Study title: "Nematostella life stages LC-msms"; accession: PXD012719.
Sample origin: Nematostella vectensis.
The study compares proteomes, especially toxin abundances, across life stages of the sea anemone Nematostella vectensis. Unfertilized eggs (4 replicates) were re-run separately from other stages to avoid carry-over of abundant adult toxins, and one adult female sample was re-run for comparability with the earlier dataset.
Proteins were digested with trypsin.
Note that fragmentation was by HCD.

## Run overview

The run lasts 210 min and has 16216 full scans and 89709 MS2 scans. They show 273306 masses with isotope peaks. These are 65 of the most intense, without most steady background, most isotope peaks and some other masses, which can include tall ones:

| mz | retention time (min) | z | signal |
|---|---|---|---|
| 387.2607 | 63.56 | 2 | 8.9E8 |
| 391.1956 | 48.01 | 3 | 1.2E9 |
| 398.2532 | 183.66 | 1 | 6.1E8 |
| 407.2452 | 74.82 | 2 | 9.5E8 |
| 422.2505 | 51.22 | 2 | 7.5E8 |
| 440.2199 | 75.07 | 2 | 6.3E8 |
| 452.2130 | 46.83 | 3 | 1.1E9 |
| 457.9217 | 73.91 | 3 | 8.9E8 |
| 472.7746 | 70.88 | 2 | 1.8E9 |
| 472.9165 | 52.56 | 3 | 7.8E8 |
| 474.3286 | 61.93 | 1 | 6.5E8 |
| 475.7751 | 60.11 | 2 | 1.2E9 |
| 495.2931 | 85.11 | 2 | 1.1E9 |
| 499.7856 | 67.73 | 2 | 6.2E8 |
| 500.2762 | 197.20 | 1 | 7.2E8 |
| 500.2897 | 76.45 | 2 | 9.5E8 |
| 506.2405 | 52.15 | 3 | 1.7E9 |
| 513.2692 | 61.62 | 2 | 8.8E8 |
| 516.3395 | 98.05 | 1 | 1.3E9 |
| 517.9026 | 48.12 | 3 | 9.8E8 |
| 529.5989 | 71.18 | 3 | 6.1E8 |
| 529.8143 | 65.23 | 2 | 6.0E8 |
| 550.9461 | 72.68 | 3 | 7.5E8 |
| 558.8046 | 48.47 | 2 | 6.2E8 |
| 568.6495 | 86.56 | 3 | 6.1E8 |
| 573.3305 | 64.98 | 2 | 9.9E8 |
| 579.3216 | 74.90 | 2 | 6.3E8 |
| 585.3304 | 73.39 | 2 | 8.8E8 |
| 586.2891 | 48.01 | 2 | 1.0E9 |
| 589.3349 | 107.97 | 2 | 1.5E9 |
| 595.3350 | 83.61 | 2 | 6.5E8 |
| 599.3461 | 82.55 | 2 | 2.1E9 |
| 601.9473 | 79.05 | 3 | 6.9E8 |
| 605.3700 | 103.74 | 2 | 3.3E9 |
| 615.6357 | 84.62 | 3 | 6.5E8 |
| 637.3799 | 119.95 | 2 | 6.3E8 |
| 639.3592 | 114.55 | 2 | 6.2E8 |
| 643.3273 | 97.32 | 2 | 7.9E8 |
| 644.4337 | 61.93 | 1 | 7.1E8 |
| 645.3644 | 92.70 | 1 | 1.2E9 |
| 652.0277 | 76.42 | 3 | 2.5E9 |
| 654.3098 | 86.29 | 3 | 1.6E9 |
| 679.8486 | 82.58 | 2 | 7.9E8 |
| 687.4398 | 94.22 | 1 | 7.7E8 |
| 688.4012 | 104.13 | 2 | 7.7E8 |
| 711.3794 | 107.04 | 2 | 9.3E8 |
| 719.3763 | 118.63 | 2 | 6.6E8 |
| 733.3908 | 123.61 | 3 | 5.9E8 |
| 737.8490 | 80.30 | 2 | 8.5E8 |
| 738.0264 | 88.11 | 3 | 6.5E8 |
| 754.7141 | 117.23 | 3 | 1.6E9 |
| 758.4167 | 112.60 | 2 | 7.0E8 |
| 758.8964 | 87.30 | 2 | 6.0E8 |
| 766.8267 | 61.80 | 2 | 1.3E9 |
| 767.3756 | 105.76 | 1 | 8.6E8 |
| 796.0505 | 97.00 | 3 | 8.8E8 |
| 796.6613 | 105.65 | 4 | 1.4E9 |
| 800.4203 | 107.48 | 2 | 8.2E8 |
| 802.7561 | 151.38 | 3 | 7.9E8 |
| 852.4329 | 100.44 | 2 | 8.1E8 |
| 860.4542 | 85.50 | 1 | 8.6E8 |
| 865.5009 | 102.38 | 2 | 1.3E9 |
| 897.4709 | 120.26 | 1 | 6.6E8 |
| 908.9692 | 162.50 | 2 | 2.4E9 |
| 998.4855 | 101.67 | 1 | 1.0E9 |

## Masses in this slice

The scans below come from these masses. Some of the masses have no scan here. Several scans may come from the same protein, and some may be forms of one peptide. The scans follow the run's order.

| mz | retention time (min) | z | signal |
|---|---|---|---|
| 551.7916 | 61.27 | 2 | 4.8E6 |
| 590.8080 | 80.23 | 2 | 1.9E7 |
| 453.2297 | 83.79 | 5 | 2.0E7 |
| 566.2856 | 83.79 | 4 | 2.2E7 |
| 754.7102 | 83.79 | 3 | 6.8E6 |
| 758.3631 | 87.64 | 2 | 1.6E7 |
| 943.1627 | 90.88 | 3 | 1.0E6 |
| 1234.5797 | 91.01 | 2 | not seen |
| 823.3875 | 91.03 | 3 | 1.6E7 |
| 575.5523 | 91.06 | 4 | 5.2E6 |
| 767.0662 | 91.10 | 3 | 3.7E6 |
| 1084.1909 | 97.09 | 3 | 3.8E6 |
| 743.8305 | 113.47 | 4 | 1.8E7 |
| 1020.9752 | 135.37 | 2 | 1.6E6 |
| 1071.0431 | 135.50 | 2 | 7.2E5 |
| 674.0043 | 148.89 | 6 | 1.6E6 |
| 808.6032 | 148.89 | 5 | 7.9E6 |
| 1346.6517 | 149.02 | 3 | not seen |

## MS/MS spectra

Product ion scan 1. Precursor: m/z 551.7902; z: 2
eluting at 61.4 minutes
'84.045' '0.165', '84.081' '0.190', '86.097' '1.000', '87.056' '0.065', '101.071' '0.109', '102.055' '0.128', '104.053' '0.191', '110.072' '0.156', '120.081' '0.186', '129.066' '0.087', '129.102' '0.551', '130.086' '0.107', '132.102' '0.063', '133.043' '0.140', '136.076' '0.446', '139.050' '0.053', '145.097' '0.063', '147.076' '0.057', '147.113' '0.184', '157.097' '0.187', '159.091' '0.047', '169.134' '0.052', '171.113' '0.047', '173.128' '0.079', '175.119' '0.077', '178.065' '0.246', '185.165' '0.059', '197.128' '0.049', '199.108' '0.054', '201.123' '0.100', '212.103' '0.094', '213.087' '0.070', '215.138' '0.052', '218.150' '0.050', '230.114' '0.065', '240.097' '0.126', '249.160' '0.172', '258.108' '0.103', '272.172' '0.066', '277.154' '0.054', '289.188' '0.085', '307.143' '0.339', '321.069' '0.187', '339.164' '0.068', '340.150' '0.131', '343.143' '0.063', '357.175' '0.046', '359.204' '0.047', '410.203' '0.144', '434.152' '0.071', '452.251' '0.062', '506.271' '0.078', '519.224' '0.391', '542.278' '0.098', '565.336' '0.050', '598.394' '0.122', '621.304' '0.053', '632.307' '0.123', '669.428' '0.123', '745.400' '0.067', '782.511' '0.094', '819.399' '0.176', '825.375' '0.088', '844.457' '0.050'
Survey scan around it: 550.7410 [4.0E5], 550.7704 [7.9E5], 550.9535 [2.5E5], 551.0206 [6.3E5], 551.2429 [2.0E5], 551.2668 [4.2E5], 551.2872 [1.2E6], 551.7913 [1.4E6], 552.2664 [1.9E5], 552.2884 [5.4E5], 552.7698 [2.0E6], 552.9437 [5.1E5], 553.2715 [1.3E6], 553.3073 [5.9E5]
Match: C(cam)C(cam)IAPVIAAK, 0.99
Source protein: DJ-1/PfpI domain-containing protein (NEMVEDRAFT_v1g176647, A7T5R8)
Interpreted peaks:
  147.113 y1 +K
  218.150 y2 +A
  289.188 y3 +A
  598.394 y6 +PVI
  669.428 y7 +A
  782.511 y8 +I
  321.069 b2 +C(cam)C(cam)
  434.152 b3 +I
  129.102 y1-H2O
  130.086 y1-NH3
  201.123 y2-NH3
  133.043 a1
  84.081 immonium K-NH3
  86.097 immonium L/I

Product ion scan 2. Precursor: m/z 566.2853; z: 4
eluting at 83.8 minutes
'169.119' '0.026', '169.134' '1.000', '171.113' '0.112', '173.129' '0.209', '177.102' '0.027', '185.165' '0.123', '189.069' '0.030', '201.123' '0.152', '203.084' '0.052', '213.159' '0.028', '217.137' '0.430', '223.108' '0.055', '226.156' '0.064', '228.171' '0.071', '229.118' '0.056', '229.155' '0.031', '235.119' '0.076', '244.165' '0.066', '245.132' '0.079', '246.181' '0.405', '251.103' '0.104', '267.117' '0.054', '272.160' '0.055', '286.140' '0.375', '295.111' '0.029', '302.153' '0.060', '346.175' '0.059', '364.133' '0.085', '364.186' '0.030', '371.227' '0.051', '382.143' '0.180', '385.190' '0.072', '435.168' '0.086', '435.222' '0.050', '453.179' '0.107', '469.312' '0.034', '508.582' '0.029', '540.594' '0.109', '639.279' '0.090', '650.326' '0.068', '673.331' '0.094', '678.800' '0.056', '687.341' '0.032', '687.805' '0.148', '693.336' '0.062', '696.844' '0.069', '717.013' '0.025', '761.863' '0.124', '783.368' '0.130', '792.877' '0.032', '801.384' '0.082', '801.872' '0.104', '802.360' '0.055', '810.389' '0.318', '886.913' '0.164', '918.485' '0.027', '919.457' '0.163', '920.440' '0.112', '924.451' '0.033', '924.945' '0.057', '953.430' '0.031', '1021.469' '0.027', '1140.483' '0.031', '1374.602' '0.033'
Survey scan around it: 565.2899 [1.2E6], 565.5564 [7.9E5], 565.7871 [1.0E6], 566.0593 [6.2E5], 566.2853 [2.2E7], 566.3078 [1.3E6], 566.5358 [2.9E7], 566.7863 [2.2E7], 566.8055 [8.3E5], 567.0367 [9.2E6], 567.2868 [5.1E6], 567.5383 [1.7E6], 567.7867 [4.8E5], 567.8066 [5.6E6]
Match: LMGLDLPHGGHLTHGFMSDVK, 0.99
Source protein: glycine hydroxymethyltransferase (NEMVEDRAFT_v1g184037, A7S060)
Interpreted peaks:
  246.181 y2 +VK
  783.368 y7
  920.440 y8 +H
  1021.469 y9 +T
  693.336 y13^2
  761.863 y14^2 +H
  810.389 y15^2 +P
  540.594 y15^3
  924.451 y17^2 +DL
  673.331 y19^3 +GL
  717.013 y20^3 +M
  245.132 b2 +LM
  302.153 b3 +G
  228.171 y2-H2O
  229.155 y2-NH3
  801.384 y15-H2O^2
  801.872 y15-NH3^2
  217.137 a2
  286.140 internal GLD
  924.945 y17^2 isotope

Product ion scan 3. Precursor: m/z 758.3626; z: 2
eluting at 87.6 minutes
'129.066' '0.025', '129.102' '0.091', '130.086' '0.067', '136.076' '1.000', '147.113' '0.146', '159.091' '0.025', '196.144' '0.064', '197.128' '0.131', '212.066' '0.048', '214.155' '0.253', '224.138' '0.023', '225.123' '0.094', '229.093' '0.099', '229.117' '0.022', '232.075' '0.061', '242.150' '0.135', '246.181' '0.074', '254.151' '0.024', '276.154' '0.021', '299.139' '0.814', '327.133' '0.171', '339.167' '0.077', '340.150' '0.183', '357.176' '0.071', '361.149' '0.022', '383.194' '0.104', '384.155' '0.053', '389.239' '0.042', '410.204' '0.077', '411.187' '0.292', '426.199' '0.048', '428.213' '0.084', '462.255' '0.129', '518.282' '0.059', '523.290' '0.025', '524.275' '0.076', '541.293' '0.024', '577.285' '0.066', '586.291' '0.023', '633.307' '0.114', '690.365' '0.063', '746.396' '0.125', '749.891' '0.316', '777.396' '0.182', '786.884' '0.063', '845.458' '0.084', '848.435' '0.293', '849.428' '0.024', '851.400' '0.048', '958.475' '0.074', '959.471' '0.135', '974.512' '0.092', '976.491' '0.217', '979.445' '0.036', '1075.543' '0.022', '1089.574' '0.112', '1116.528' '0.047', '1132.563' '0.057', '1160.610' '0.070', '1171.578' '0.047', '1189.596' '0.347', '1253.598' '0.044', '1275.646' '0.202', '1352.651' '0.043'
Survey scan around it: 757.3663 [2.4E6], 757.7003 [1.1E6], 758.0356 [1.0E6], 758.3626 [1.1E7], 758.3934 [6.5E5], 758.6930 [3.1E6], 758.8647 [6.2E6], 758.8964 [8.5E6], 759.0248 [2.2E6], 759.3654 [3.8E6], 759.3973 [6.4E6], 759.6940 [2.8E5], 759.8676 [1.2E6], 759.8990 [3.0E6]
Match: YYGGTEVIDEIEK, 0.99
Source protein: glycine hydroxymethyltransferase (NEMVEDRAFT_v1g184037, A7S060)
Interpreted peaks:
  147.113 y1 +K
  276.154 y2 +E
  389.239 y3 +I
  518.282 y4 +E
  633.307 y5 +D
  746.396 y6 +I
  845.458 y7 +V
  974.512 y8 +E
  1075.543 y9 +T
  1132.563 y10 +G
  1189.596 y11 +G
  1352.651 y12 +Y
  327.133 b2 +YY
  384.155 b3 +G
  129.102 y1-H2O
  130.086 y1-NH3
  1171.578 y11-H2O
  586.291 y11-H2O^2
  299.139 a2
  229.117 internal EV
  136.076 immonium Y

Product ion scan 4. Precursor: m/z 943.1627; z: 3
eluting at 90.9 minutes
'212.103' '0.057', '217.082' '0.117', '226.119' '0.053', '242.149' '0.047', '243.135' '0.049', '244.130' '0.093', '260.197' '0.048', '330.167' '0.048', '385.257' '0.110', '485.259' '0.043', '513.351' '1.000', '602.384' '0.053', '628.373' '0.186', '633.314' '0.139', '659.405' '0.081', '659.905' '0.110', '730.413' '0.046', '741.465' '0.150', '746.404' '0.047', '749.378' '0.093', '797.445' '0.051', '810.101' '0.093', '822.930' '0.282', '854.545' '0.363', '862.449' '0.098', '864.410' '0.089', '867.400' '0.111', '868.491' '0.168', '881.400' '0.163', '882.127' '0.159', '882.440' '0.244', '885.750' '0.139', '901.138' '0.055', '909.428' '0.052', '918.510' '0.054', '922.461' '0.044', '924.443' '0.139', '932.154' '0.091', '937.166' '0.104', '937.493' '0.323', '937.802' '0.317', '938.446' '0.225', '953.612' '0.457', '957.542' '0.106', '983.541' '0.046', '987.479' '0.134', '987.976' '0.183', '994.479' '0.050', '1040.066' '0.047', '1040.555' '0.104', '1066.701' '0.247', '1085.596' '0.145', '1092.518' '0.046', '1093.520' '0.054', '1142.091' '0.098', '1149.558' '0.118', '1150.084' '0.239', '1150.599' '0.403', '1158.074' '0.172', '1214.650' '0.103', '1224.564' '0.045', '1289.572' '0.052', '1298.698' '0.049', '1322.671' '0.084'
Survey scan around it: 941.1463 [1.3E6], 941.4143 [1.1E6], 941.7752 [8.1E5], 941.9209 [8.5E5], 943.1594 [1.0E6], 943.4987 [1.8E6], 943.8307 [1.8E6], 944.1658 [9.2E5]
Match: ALTDKGYNMVSGGTDNHLVLLDLRPK, 0.90
Source protein: glycine hydroxymethyltransferase (NEMVEDRAFT_v1g184037, A7S060)
Interpreted peaks:
  513.351 y4
  628.373 y5 +D
  741.465 y6 +L
  854.545 y7 +L
  953.612 y8 +V
  1066.701 y9 +L
  602.384 y10^2 +H
  659.405 y11^2 +N
  1040.066 y19^2
  1150.084 y21^2 +GY
  749.378 b7
  994.479 b9 +NM
  1093.520 b10 +V
  881.400 b17^2
  987.479 b19^2 +LV
  1158.074 b22^2 +LLD
  1149.558 b22-NH3^2
  937.166 parent-H2O^3
  937.493 parent-NH3^3
  217.082 internal TD
  244.130 internal DK
  330.167 internal LTD
  659.905 y11^2 isotope
  987.976 b19^2 isotope

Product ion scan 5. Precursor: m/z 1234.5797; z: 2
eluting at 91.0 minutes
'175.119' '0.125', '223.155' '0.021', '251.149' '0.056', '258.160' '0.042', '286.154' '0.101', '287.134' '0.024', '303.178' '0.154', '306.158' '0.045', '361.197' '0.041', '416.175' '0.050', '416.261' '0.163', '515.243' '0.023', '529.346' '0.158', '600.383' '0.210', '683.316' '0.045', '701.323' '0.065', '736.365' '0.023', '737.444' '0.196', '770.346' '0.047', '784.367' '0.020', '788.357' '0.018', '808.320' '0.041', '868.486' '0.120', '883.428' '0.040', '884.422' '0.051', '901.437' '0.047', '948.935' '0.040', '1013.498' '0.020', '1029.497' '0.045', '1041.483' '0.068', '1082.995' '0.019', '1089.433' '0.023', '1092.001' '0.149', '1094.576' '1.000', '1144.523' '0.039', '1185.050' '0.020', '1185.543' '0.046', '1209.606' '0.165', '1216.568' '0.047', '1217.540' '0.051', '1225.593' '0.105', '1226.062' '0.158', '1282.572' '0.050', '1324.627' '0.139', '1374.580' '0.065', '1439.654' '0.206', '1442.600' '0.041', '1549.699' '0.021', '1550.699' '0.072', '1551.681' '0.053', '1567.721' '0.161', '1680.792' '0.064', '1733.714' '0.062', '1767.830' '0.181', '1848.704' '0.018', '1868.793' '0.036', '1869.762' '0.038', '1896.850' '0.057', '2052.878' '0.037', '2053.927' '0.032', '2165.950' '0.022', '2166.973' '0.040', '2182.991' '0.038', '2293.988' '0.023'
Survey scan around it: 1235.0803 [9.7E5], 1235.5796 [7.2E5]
Match: VWTGQESLQDDDPEMHALIQR, 0.99
Source protein: glycine hydroxymethyltransferase (NEMVEDRAFT_v1g184037, A7S060)
Interpreted peaks:
  175.119 y1 +R
  303.178 y2 +Q
  416.261 y3 +I
  529.346 y4 +L
  600.383 y5 +A
  737.444 y6 +H
  868.486 y7 +M
  1094.576 y9 +PE
  1209.606 y10 +D
  1324.627 y11 +D
  1439.654 y12 +D
  1567.721 y13 +Q
  784.367 y13^2
  1680.792 y14 +L
  1767.830 y15 +S
  884.422 y15^2
  1896.850 y16 +E
  948.935 y16^2
  1041.483 y18^2 +GQ
  2182.991 y19 +T
  1092.001 y19^2
  1185.050 y20^2 +W
  286.154 b2 +VW
  701.323 b6
  788.357 b7 +S
  901.437 b8 +L
  1029.497 b9 +Q
  1144.523 b10 +D
  1374.580 b12 +DD
  1868.793 b16
  2052.878 b18 +AL
  2165.950 b19 +I
  1549.699 y13-H2O
  1550.699 y13-NH3
  1082.995 y19-H2O^2
  683.316 b6-H2O
  770.346 b7-H2O
  883.428 b8-H2O
  258.160 a2
  1226.062 parent-NH3^2
  287.134 internal TGQ
  416.175 internal TGQE
  1185.543 y20^2 isotope

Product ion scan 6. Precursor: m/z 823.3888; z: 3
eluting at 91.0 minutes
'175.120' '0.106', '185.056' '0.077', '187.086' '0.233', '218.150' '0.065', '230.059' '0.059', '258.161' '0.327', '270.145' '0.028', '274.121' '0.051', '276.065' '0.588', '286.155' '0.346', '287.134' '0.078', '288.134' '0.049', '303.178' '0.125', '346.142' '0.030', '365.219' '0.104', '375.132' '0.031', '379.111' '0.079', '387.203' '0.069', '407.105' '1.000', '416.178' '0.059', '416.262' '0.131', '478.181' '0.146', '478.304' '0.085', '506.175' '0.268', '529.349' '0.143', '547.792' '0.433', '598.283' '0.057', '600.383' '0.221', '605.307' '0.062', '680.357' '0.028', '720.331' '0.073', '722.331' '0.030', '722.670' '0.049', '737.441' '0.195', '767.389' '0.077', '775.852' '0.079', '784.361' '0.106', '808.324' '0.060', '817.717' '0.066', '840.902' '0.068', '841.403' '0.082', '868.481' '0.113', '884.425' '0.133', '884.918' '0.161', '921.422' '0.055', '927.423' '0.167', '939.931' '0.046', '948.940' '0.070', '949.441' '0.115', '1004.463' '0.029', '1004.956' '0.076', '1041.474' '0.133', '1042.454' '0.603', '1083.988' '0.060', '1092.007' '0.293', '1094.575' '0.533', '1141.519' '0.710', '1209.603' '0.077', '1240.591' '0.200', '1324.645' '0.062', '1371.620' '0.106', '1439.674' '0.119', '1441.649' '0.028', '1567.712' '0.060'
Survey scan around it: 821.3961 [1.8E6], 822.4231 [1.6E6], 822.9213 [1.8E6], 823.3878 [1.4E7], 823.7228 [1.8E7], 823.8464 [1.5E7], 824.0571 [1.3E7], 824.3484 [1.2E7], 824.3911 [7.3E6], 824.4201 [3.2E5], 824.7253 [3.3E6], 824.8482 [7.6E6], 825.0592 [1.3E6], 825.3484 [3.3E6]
Same neutral mass as scan 5, in a different charge state and at about the same time. The peaks in common include that scan's y10, y11, y13, y13^2, y15^2, y16^2, y18^2 and y19^2.
Match: VWTGQESLQDDDPEMHALIQR, 0.99
Source protein: glycine hydroxymethyltransferase (NEMVEDRAFT_v1g184037, A7S060)
Interpreted peaks:
  175.120 y1 +R
  303.178 y2 +Q
  416.262 y3 +I
  529.349 y4 +L
  600.383 y5 +A
  737.441 y6 +H
  868.481 y7 +M
  1094.575 y9 +PE
  547.792 y9^2
  1209.603 y10 +D
  605.307 y10^2
  1324.645 y11 +D
  720.331 y12^2 +D
  1567.712 y13 +Q
  784.361 y13^2
  840.902 y14^2 +L
  884.425 y15^2 +S
  948.940 y16^2 +E
  1041.474 y18^2 +GQ
  1092.007 y19^2 +T
  286.155 b2 +VW
  387.203 b3 +T
  775.852 y13-NH3^2
  939.931 y16-H2O^2
  1004.463 y17-NH3^2
  258.161 a2
  817.717 parent-NH3^3
  287.134 internal TGQ
  288.134 internal WT
  416.178 internal TGQE
  841.403 y14^2 isotope
  949.441 y16^2 isotope

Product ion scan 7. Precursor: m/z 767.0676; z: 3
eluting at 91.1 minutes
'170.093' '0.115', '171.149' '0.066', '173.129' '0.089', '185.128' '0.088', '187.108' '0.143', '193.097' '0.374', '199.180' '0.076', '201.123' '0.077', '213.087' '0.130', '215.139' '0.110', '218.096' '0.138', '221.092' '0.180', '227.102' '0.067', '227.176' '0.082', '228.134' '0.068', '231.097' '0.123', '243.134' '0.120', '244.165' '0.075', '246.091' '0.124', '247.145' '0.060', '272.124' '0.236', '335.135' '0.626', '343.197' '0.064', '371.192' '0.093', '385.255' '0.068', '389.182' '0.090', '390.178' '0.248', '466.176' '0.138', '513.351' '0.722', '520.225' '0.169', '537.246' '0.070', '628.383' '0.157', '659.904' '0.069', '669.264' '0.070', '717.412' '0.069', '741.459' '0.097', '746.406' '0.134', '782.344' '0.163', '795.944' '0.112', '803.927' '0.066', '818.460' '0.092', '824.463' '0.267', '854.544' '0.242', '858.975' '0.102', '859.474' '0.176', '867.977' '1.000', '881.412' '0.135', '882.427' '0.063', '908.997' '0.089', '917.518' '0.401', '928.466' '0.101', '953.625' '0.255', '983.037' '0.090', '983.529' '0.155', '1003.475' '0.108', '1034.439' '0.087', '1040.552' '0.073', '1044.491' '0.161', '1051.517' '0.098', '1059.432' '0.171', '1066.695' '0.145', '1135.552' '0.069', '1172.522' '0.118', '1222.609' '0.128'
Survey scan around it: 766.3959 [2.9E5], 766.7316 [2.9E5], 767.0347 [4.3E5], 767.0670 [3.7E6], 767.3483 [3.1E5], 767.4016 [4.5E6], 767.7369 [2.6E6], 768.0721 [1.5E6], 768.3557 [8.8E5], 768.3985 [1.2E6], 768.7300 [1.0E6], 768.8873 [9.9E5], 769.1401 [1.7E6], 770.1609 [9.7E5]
Compared with scan 4, the neutral mass is about 528.29 Da lighter. Recurring here: that scan's y4, y5, y6, y7, y8 and y9. Moved by the same mass: that scan's b7 to 221.092 (b2 here).
Match: GYNMVSGGTDNHLVLLDLRPK, 0.99
Source protein: glycine hydroxymethyltransferase (NEMVEDRAFT_v1g184037, A7S060)
Interpreted peaks:
  244.165 y2 +PK
  513.351 y4 +LR
  628.383 y5 +D
  741.459 y6 +L
  854.544 y7 +L
  953.625 y8 +V
  1066.695 y9 +L
  795.944 y14^2
  824.463 y15^2 +G
  867.977 y16^2 +S
  917.518 y17^2 +V
  983.037 y18^2 +M
  221.092 b2 +GY
  335.135 b3 +N
  466.176 b4 +M
  858.975 y16-H2O^2
  859.474 y16-NH3^2
  908.997 y17-NH3^2
  193.097 a2
  187.108 internal VS
  199.180 internal LL-CO
  218.096 internal NM-CO
  227.176 internal LL
  246.091 internal NM

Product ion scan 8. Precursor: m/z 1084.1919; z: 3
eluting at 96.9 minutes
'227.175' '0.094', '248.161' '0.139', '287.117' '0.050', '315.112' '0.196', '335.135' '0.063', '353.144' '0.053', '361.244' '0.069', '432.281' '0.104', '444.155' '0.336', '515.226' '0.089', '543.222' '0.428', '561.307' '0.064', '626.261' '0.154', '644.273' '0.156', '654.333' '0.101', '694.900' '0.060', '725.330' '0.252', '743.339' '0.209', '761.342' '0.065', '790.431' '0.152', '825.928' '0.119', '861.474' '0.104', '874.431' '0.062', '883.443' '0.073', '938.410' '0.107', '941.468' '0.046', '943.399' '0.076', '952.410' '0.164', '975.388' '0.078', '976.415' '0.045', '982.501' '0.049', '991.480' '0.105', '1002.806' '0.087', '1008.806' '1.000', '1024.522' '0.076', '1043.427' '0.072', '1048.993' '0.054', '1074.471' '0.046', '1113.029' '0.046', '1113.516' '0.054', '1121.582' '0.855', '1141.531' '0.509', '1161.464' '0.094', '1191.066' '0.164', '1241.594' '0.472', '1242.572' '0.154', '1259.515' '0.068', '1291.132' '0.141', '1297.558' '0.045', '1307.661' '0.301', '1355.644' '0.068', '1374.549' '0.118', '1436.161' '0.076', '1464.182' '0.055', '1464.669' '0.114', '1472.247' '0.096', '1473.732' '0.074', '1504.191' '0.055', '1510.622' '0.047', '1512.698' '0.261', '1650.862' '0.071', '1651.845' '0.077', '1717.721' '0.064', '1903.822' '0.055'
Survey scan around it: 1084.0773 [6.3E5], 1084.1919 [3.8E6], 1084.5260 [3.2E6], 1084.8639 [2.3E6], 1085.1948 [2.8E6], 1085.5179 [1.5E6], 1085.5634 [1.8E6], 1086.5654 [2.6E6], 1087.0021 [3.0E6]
Match: LIPGC(cam)EVTVGQDTDDGTGKWPYAGTAEAITK, 0.99
Source protein: DJ-1/PfpI domain-containing protein (NEMVEDRAFT_v1g176647, A7T5R8)
Interpreted peaks:
  248.161 y2 +TK
  361.244 y3 +I
  432.281 y4 +A
  790.431 y8
  861.474 y9 +A
  1024.522 y10 +Y
  1121.582 y11 +P
  1307.661 y12 +W
  654.333 y12^2
  1650.862 y16
  825.928 y16^2
  883.443 y17^2 +D
  991.480 y19^2 +TD
  1048.993 y20^2 +D
  1113.029 y21^2 +Q
  1141.531 y22^2 +G
  1191.066 y23^2 +V
  1241.594 y24^2 +T
  1291.132 y25^2 +V
  1355.644 y26^2 +E
  1464.182 y28^2 +GC(cam)
  1512.698 y29^2 +P
  1008.806 y29^3
  227.175 b2 +LI
  874.431 y17-H2O^2
  1504.191 y29-NH3^2
  315.112 internal PGC(cam)
  444.155 internal PGC(cam)E
  543.222 internal PGC(cam)EV
  644.273 internal PGC(cam)EVT

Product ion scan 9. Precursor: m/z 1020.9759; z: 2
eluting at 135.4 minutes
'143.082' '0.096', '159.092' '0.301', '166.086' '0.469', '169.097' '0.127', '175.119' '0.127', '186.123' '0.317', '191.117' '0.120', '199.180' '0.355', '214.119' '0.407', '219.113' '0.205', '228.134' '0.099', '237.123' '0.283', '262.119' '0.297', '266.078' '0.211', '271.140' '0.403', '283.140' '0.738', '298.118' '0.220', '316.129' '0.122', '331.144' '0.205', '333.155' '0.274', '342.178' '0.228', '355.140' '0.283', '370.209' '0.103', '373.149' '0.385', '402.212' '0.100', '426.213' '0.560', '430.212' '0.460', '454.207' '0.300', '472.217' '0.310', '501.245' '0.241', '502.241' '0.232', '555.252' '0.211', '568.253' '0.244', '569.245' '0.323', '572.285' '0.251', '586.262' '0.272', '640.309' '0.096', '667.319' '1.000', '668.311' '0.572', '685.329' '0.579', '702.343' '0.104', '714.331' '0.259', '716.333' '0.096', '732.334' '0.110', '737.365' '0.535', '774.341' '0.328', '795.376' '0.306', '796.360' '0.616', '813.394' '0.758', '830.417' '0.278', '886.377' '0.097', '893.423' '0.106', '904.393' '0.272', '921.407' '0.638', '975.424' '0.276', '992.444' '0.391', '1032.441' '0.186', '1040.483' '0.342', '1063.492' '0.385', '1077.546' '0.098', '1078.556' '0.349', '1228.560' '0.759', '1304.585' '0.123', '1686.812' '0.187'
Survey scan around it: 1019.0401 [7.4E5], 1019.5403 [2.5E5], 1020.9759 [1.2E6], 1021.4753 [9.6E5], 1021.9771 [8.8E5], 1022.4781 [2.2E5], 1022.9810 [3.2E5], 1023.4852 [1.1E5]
Match: EWGVNVQPYSGSPANFAAF, 0.99
Source protein: glycine hydroxymethyltransferase (NEMVEDRAFT_v1g184037, A7S060)
Interpreted peaks:
  166.086 y1 +F
  237.123 y2 +A
  640.309 y6
  737.365 y7 +P
  1228.560 y12
  316.129 b2 +EW
  373.149 b3 +G
  472.217 b4 +V
  586.262 b5 +N
  685.329 b6 +V
  813.394 b7 +Q
  1304.585 b12
  219.113 y2-H2O
  298.118 b2-H2O
  355.140 b3-H2O
  454.207 b4-H2O
  568.253 b5-H2O
  667.319 b6-H2O
  668.311 b6-NH3
  795.376 b7-H2O
  796.360 b7-NH3
  893.423 b8-NH3
  143.082 internal AA
  169.097 internal PA
  186.123 internal VN-CO
  214.119 internal VN
  228.134 internal VQ
  262.119 internal NF
  271.140 internal GVN
  283.140 internal PAN
  333.155 internal ANF
  342.178 internal NVQ
  370.209 internal GVNV
  501.245 internal PANFA
  572.285 internal PANFAA
  159.092 immonium W

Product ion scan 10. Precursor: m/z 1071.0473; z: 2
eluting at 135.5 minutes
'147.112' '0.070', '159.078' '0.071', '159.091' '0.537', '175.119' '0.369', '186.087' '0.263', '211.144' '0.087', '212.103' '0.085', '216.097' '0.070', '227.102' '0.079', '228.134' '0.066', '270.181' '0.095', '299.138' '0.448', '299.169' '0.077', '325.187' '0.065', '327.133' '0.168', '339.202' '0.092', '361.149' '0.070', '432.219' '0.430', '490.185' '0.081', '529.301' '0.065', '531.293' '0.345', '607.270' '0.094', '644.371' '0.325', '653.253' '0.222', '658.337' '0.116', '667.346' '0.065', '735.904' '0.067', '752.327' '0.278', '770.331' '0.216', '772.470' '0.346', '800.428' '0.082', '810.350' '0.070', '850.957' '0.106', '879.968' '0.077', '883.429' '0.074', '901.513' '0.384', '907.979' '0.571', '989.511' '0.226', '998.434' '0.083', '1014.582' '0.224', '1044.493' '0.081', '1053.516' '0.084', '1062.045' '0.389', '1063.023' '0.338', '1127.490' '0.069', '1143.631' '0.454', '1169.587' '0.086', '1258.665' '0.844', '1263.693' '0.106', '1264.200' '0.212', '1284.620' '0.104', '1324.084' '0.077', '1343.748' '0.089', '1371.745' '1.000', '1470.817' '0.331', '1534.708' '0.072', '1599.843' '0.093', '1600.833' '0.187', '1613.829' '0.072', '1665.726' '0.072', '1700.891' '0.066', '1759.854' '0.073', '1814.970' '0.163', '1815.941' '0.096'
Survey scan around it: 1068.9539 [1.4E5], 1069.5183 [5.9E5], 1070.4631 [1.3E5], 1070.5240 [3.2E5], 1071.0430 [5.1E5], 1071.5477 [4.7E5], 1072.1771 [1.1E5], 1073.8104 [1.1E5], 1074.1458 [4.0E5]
Against scan 3, the neutral mass is about 625.37 Da heavier. Shared peaks include that scan's b2. Shifted by that mass: scan 3's y1 to 772.470 (y6 here), y2 to 901.513 (y7 here), y4 to 1143.631 (y9 here), y5 to 1258.665 (y10 here), y6 to 1371.745 (y11 here).
Match: YYGGTEVIDEIEKLVQER, 0.99
Source protein: glycine hydroxymethyltransferase (NEMVEDRAFT_v1g184037, A7S060)
Interpreted peaks:
  175.119 y1 +R
  432.219 y3 +QE
  531.293 y4 +V
  644.371 y5 +L
  772.470 y6 +K
  901.513 y7 +E
  1014.582 y8 +I
  1143.631 y9 +E
  1258.665 y10 +D
  1371.745 y11 +I
  1470.817 y12 +V
  735.904 y12^2
  1599.843 y13 +E
  800.428 y13^2
  1700.891 y14 +T
  850.957 y14^2
  1814.970 y16 +GG
  907.979 y16^2
  989.511 y17^2 +Y
  327.133 b2 +YY
  770.331 b7
  883.429 b8 +I
  998.434 b9 +D
  1127.490 b10 +E
  653.253 b6-H2O
  752.327 b7-H2O
  299.138 a2
  1062.045 parent-H2O^2
  159.078 internal GT
  216.097 internal GGT
  228.134 internal VQ

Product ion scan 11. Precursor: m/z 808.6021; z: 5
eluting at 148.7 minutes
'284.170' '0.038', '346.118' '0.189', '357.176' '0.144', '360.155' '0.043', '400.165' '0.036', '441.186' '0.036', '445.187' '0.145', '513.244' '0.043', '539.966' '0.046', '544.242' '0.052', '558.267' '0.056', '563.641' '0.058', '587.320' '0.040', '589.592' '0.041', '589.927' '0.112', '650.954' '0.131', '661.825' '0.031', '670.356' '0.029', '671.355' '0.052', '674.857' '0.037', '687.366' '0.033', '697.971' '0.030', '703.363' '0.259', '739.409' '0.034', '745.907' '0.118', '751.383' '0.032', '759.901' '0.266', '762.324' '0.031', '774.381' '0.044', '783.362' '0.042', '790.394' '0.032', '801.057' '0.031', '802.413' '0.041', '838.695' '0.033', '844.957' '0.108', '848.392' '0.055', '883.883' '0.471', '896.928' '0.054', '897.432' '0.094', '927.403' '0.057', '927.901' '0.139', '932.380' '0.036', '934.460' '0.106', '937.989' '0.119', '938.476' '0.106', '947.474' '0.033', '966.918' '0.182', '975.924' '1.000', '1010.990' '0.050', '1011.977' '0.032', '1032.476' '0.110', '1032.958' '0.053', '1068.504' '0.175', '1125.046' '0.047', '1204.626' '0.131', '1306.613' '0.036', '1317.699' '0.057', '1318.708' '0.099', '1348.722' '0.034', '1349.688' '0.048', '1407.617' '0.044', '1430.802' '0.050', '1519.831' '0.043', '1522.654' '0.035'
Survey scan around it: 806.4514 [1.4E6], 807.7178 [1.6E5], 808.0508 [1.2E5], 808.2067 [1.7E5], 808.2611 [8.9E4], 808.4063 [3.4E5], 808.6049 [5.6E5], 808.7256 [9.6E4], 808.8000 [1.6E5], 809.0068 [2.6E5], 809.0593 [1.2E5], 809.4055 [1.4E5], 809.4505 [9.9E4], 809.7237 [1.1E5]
Match: C(cam)NAVLLGDIAHIAGLVAADVIPSPFDYC(cam)HVC(cam)TTTTHK with an M+2 precursor, 0.99
Source protein: glycine hydroxymethyltransferase (NEMVEDRAFT_v1g184037, A7S060)
Interpreted peaks:
  284.170 y2 +HK
  587.320 y5 +TTT
  848.392 y7 +C(cam)T
  947.474 y8 +V
  1407.617 y11 +YC(cam)H
  1522.654 y12 +D
  883.883 y14^2 +PF
  589.592 y14^3
  927.403 y15^2 +S
  975.924 y16^2 +P
  650.954 y16^3
  1032.476 y17^2 +I
  346.118 b3 +C(cam)NA
  445.187 b4 +V
  558.267 b5 +L
  671.355 b6 +L
  1348.722 b13
  674.857 b13^2
  703.363 b14^2 +G
  759.901 b15^2 +L
  844.957 b17^2 +VA
  937.989 b19^2 +AD
  670.356 y6-H2O
  966.918 y16-H2O^2
  938.476 b9-H2O
  751.383 b15-NH3^2
  357.176 internal GDIA
  360.155 internal PFD
  544.242 internal PSPFD
  589.927 y14^3 isotope
  927.901 y15^2 isotope

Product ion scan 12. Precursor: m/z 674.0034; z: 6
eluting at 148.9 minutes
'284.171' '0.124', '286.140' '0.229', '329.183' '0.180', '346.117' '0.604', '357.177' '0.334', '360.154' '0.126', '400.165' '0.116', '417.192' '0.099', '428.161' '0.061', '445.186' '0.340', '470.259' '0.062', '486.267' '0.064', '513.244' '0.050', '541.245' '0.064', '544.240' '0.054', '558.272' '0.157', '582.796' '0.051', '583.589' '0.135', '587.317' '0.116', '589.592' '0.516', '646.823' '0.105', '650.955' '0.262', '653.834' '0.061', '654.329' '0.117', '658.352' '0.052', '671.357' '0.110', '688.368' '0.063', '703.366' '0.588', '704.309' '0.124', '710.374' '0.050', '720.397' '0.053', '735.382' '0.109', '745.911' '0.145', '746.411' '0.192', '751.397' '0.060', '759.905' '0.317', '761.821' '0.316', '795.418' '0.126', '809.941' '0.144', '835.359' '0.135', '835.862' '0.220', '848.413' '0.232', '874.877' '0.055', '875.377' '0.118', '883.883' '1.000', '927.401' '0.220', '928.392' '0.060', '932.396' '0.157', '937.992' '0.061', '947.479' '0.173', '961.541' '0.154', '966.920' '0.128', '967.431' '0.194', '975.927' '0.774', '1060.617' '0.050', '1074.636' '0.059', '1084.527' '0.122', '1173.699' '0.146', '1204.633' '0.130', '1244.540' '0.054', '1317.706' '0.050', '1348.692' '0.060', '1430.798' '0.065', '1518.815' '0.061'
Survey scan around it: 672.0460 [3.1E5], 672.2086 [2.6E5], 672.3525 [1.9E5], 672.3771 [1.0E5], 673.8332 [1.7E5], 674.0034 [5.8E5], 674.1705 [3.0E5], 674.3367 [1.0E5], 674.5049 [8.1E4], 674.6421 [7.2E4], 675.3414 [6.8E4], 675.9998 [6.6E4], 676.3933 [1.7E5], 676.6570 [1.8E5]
Match: C(cam)NAVLLGDIAHIAGLVAADVIPSPFDYC(cam)HVC(cam)TTTTHK with an M+2 precursor, 0.99
Source protein: glycine hydroxymethyltransferase (NEMVEDRAFT_v1g184037, A7S060)
Interpreted peaks:
  284.171 y2 +HK
  486.267 y4 +TT
  587.317 y5 +T
  688.368 y6 +T
  1084.527 y9 +HVC(cam)
  1244.540 y10 +C(cam)
  704.309 y11^2 +Y
  761.821 y12^2 +D
  835.359 y13^2 +F
  883.883 y14^2 +P
  589.592 y14^3
  927.401 y15^2 +S
  975.927 y16^2 +P
  650.955 y16^3
  346.117 b3 +C(cam)NA
  445.186 b4 +V
  558.272 b5 +L
  671.357 b6 +L
  582.796 b11^2
  1348.692 b13 +IA
  703.366 b14^2 +G
  1518.815 b15 +L
  759.905 b15^2
  937.992 b19^2
  874.877 y14-H2O^2
  875.377 y14-NH3^2
  966.920 y16-H2O^2
  428.161 b4-NH3
  541.245 b5-NH3
  654.329 b6-NH3
  710.374 b7-H2O
  751.397 b15-NH3^2
  417.192 a4
  286.140 internal LGD
  357.177 internal GDIA
  360.154 internal PFD
  544.240 internal PSPFD
  835.862 y13^2 isotope

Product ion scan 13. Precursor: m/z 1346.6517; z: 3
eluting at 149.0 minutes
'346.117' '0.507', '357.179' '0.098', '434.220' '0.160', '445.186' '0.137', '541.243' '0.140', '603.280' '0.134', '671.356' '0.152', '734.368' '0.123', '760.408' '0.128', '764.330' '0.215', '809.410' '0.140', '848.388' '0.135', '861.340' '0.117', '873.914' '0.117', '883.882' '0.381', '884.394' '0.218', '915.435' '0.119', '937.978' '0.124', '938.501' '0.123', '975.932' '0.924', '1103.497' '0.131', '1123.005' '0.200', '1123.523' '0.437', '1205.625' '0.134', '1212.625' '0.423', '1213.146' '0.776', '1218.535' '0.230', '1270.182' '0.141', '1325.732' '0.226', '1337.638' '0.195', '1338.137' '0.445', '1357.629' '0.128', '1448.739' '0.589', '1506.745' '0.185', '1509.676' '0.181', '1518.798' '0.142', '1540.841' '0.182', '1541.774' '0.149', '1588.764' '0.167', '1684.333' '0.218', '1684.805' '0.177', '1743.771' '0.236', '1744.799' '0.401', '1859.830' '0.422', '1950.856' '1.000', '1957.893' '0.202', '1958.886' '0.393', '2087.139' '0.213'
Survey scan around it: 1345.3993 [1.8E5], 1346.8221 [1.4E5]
Match: C(cam)NAVLLGDIAHIAGLVAADVIPSPFDYC(cam)HVC(cam)TTTTHK with an M+1 precursor, 0.60
Source protein: glycine hydroxymethyltransferase (NEMVEDRAFT_v1g184037, A7S060), if the peptide is right
Interpreted peaks:
  848.388 y7
  883.882 y14^2
  1950.856 y16 +PS
  975.932 y16^2
  346.117 b3 +C(cam)NA
  445.186 b4 +V
  671.356 b6 +LL
  1518.798 b15
  937.978 b19^2
  2087.139 b21 +VI
  1588.764 y29-H2O^2
  541.243 b5-NH3
  357.179 internal GDIA

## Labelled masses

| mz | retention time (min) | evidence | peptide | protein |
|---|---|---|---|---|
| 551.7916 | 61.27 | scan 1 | C(cam)C(cam)IAPVIAAK | DJ-1/PfpI domain-containing protein (A7T5R8) |
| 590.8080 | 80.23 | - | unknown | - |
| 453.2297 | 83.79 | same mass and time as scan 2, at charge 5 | LMGLDLPHGGHLTHGFMSDVK | glycine hydroxymethyltransferase (A7S060) |
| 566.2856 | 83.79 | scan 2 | LMGLDLPHGGHLTHGFMSDVK | glycine hydroxymethyltransferase (A7S060) |
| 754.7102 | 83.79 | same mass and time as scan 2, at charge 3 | LMGLDLPHGGHLTHGFMSDVK | glycine hydroxymethyltransferase (A7S060) |
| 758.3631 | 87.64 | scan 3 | YYGGTEVIDEIEK | glycine hydroxymethyltransferase (A7S060) |
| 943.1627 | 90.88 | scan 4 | ALTDKGYNMVSGGTDNHLVLLDLRPK | glycine hydroxymethyltransferase (A7S060) |
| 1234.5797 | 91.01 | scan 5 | VWTGQESLQDDDPEMHALIQR | glycine hydroxymethyltransferase (A7S060) |
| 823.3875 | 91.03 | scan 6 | VWTGQESLQDDDPEMHALIQR | glycine hydroxymethyltransferase (A7S060) |
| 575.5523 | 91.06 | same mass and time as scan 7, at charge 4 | GYNMVSGGTDNHLVLLDLRPK | glycine hydroxymethyltransferase (A7S060) |
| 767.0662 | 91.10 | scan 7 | GYNMVSGGTDNHLVLLDLRPK | glycine hydroxymethyltransferase (A7S060) |
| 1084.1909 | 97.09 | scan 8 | LIPGC(cam)EVTVGQDTDDGTGKWPYAGTAEAITK | DJ-1/PfpI domain-containing protein (A7T5R8) |
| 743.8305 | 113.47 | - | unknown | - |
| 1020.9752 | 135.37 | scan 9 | EWGVNVQPYSGSPANFAAF | glycine hydroxymethyltransferase (A7S060) |
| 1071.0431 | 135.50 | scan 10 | YYGGTEVIDEIEKLVQER | glycine hydroxymethyltransferase (A7S060) |
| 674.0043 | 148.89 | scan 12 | C(cam)NAVLLGDIAHIAGLVAADVIPSPFDYC(cam)HVC(cam)TTTTHK with an M+2 precursor | glycine hydroxymethyltransferase (A7S060) |
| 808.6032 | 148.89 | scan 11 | C(cam)NAVLLGDIAHIAGLVAADVIPSPFDYC(cam)HVC(cam)TTTTHK with an M+2 precursor | glycine hydroxymethyltransferase (A7S060) |
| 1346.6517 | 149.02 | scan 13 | C(cam)NAVLLGDIAHIAGLVAADVIPSPFDYC(cam)HVC(cam)TTTTHK with an M+1 precursor (uncertain) | glycine hydroxymethyltransferase (A7S060), if the peptide is right |

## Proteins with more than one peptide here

- Scans 1 and 8: 2 peptides of DJ-1/PfpI domain-containing protein (NEMVEDRAFT_v1g176647, A7T5R8). These scans cover residues 169-209 of its 267 residues.
- Scans 2, 3, 4, 5, 6, 7, 9, 10, 11 and 12: 8 peptides of glycine hydroxymethyltransferase (NEMVEDRAFT_v1g184037, A7S060). These scans cover residues 32-52, 95-112, 123-141, 151-171, 234-270 and 354-379 of its 417 residues. Scan 13 may belong here too.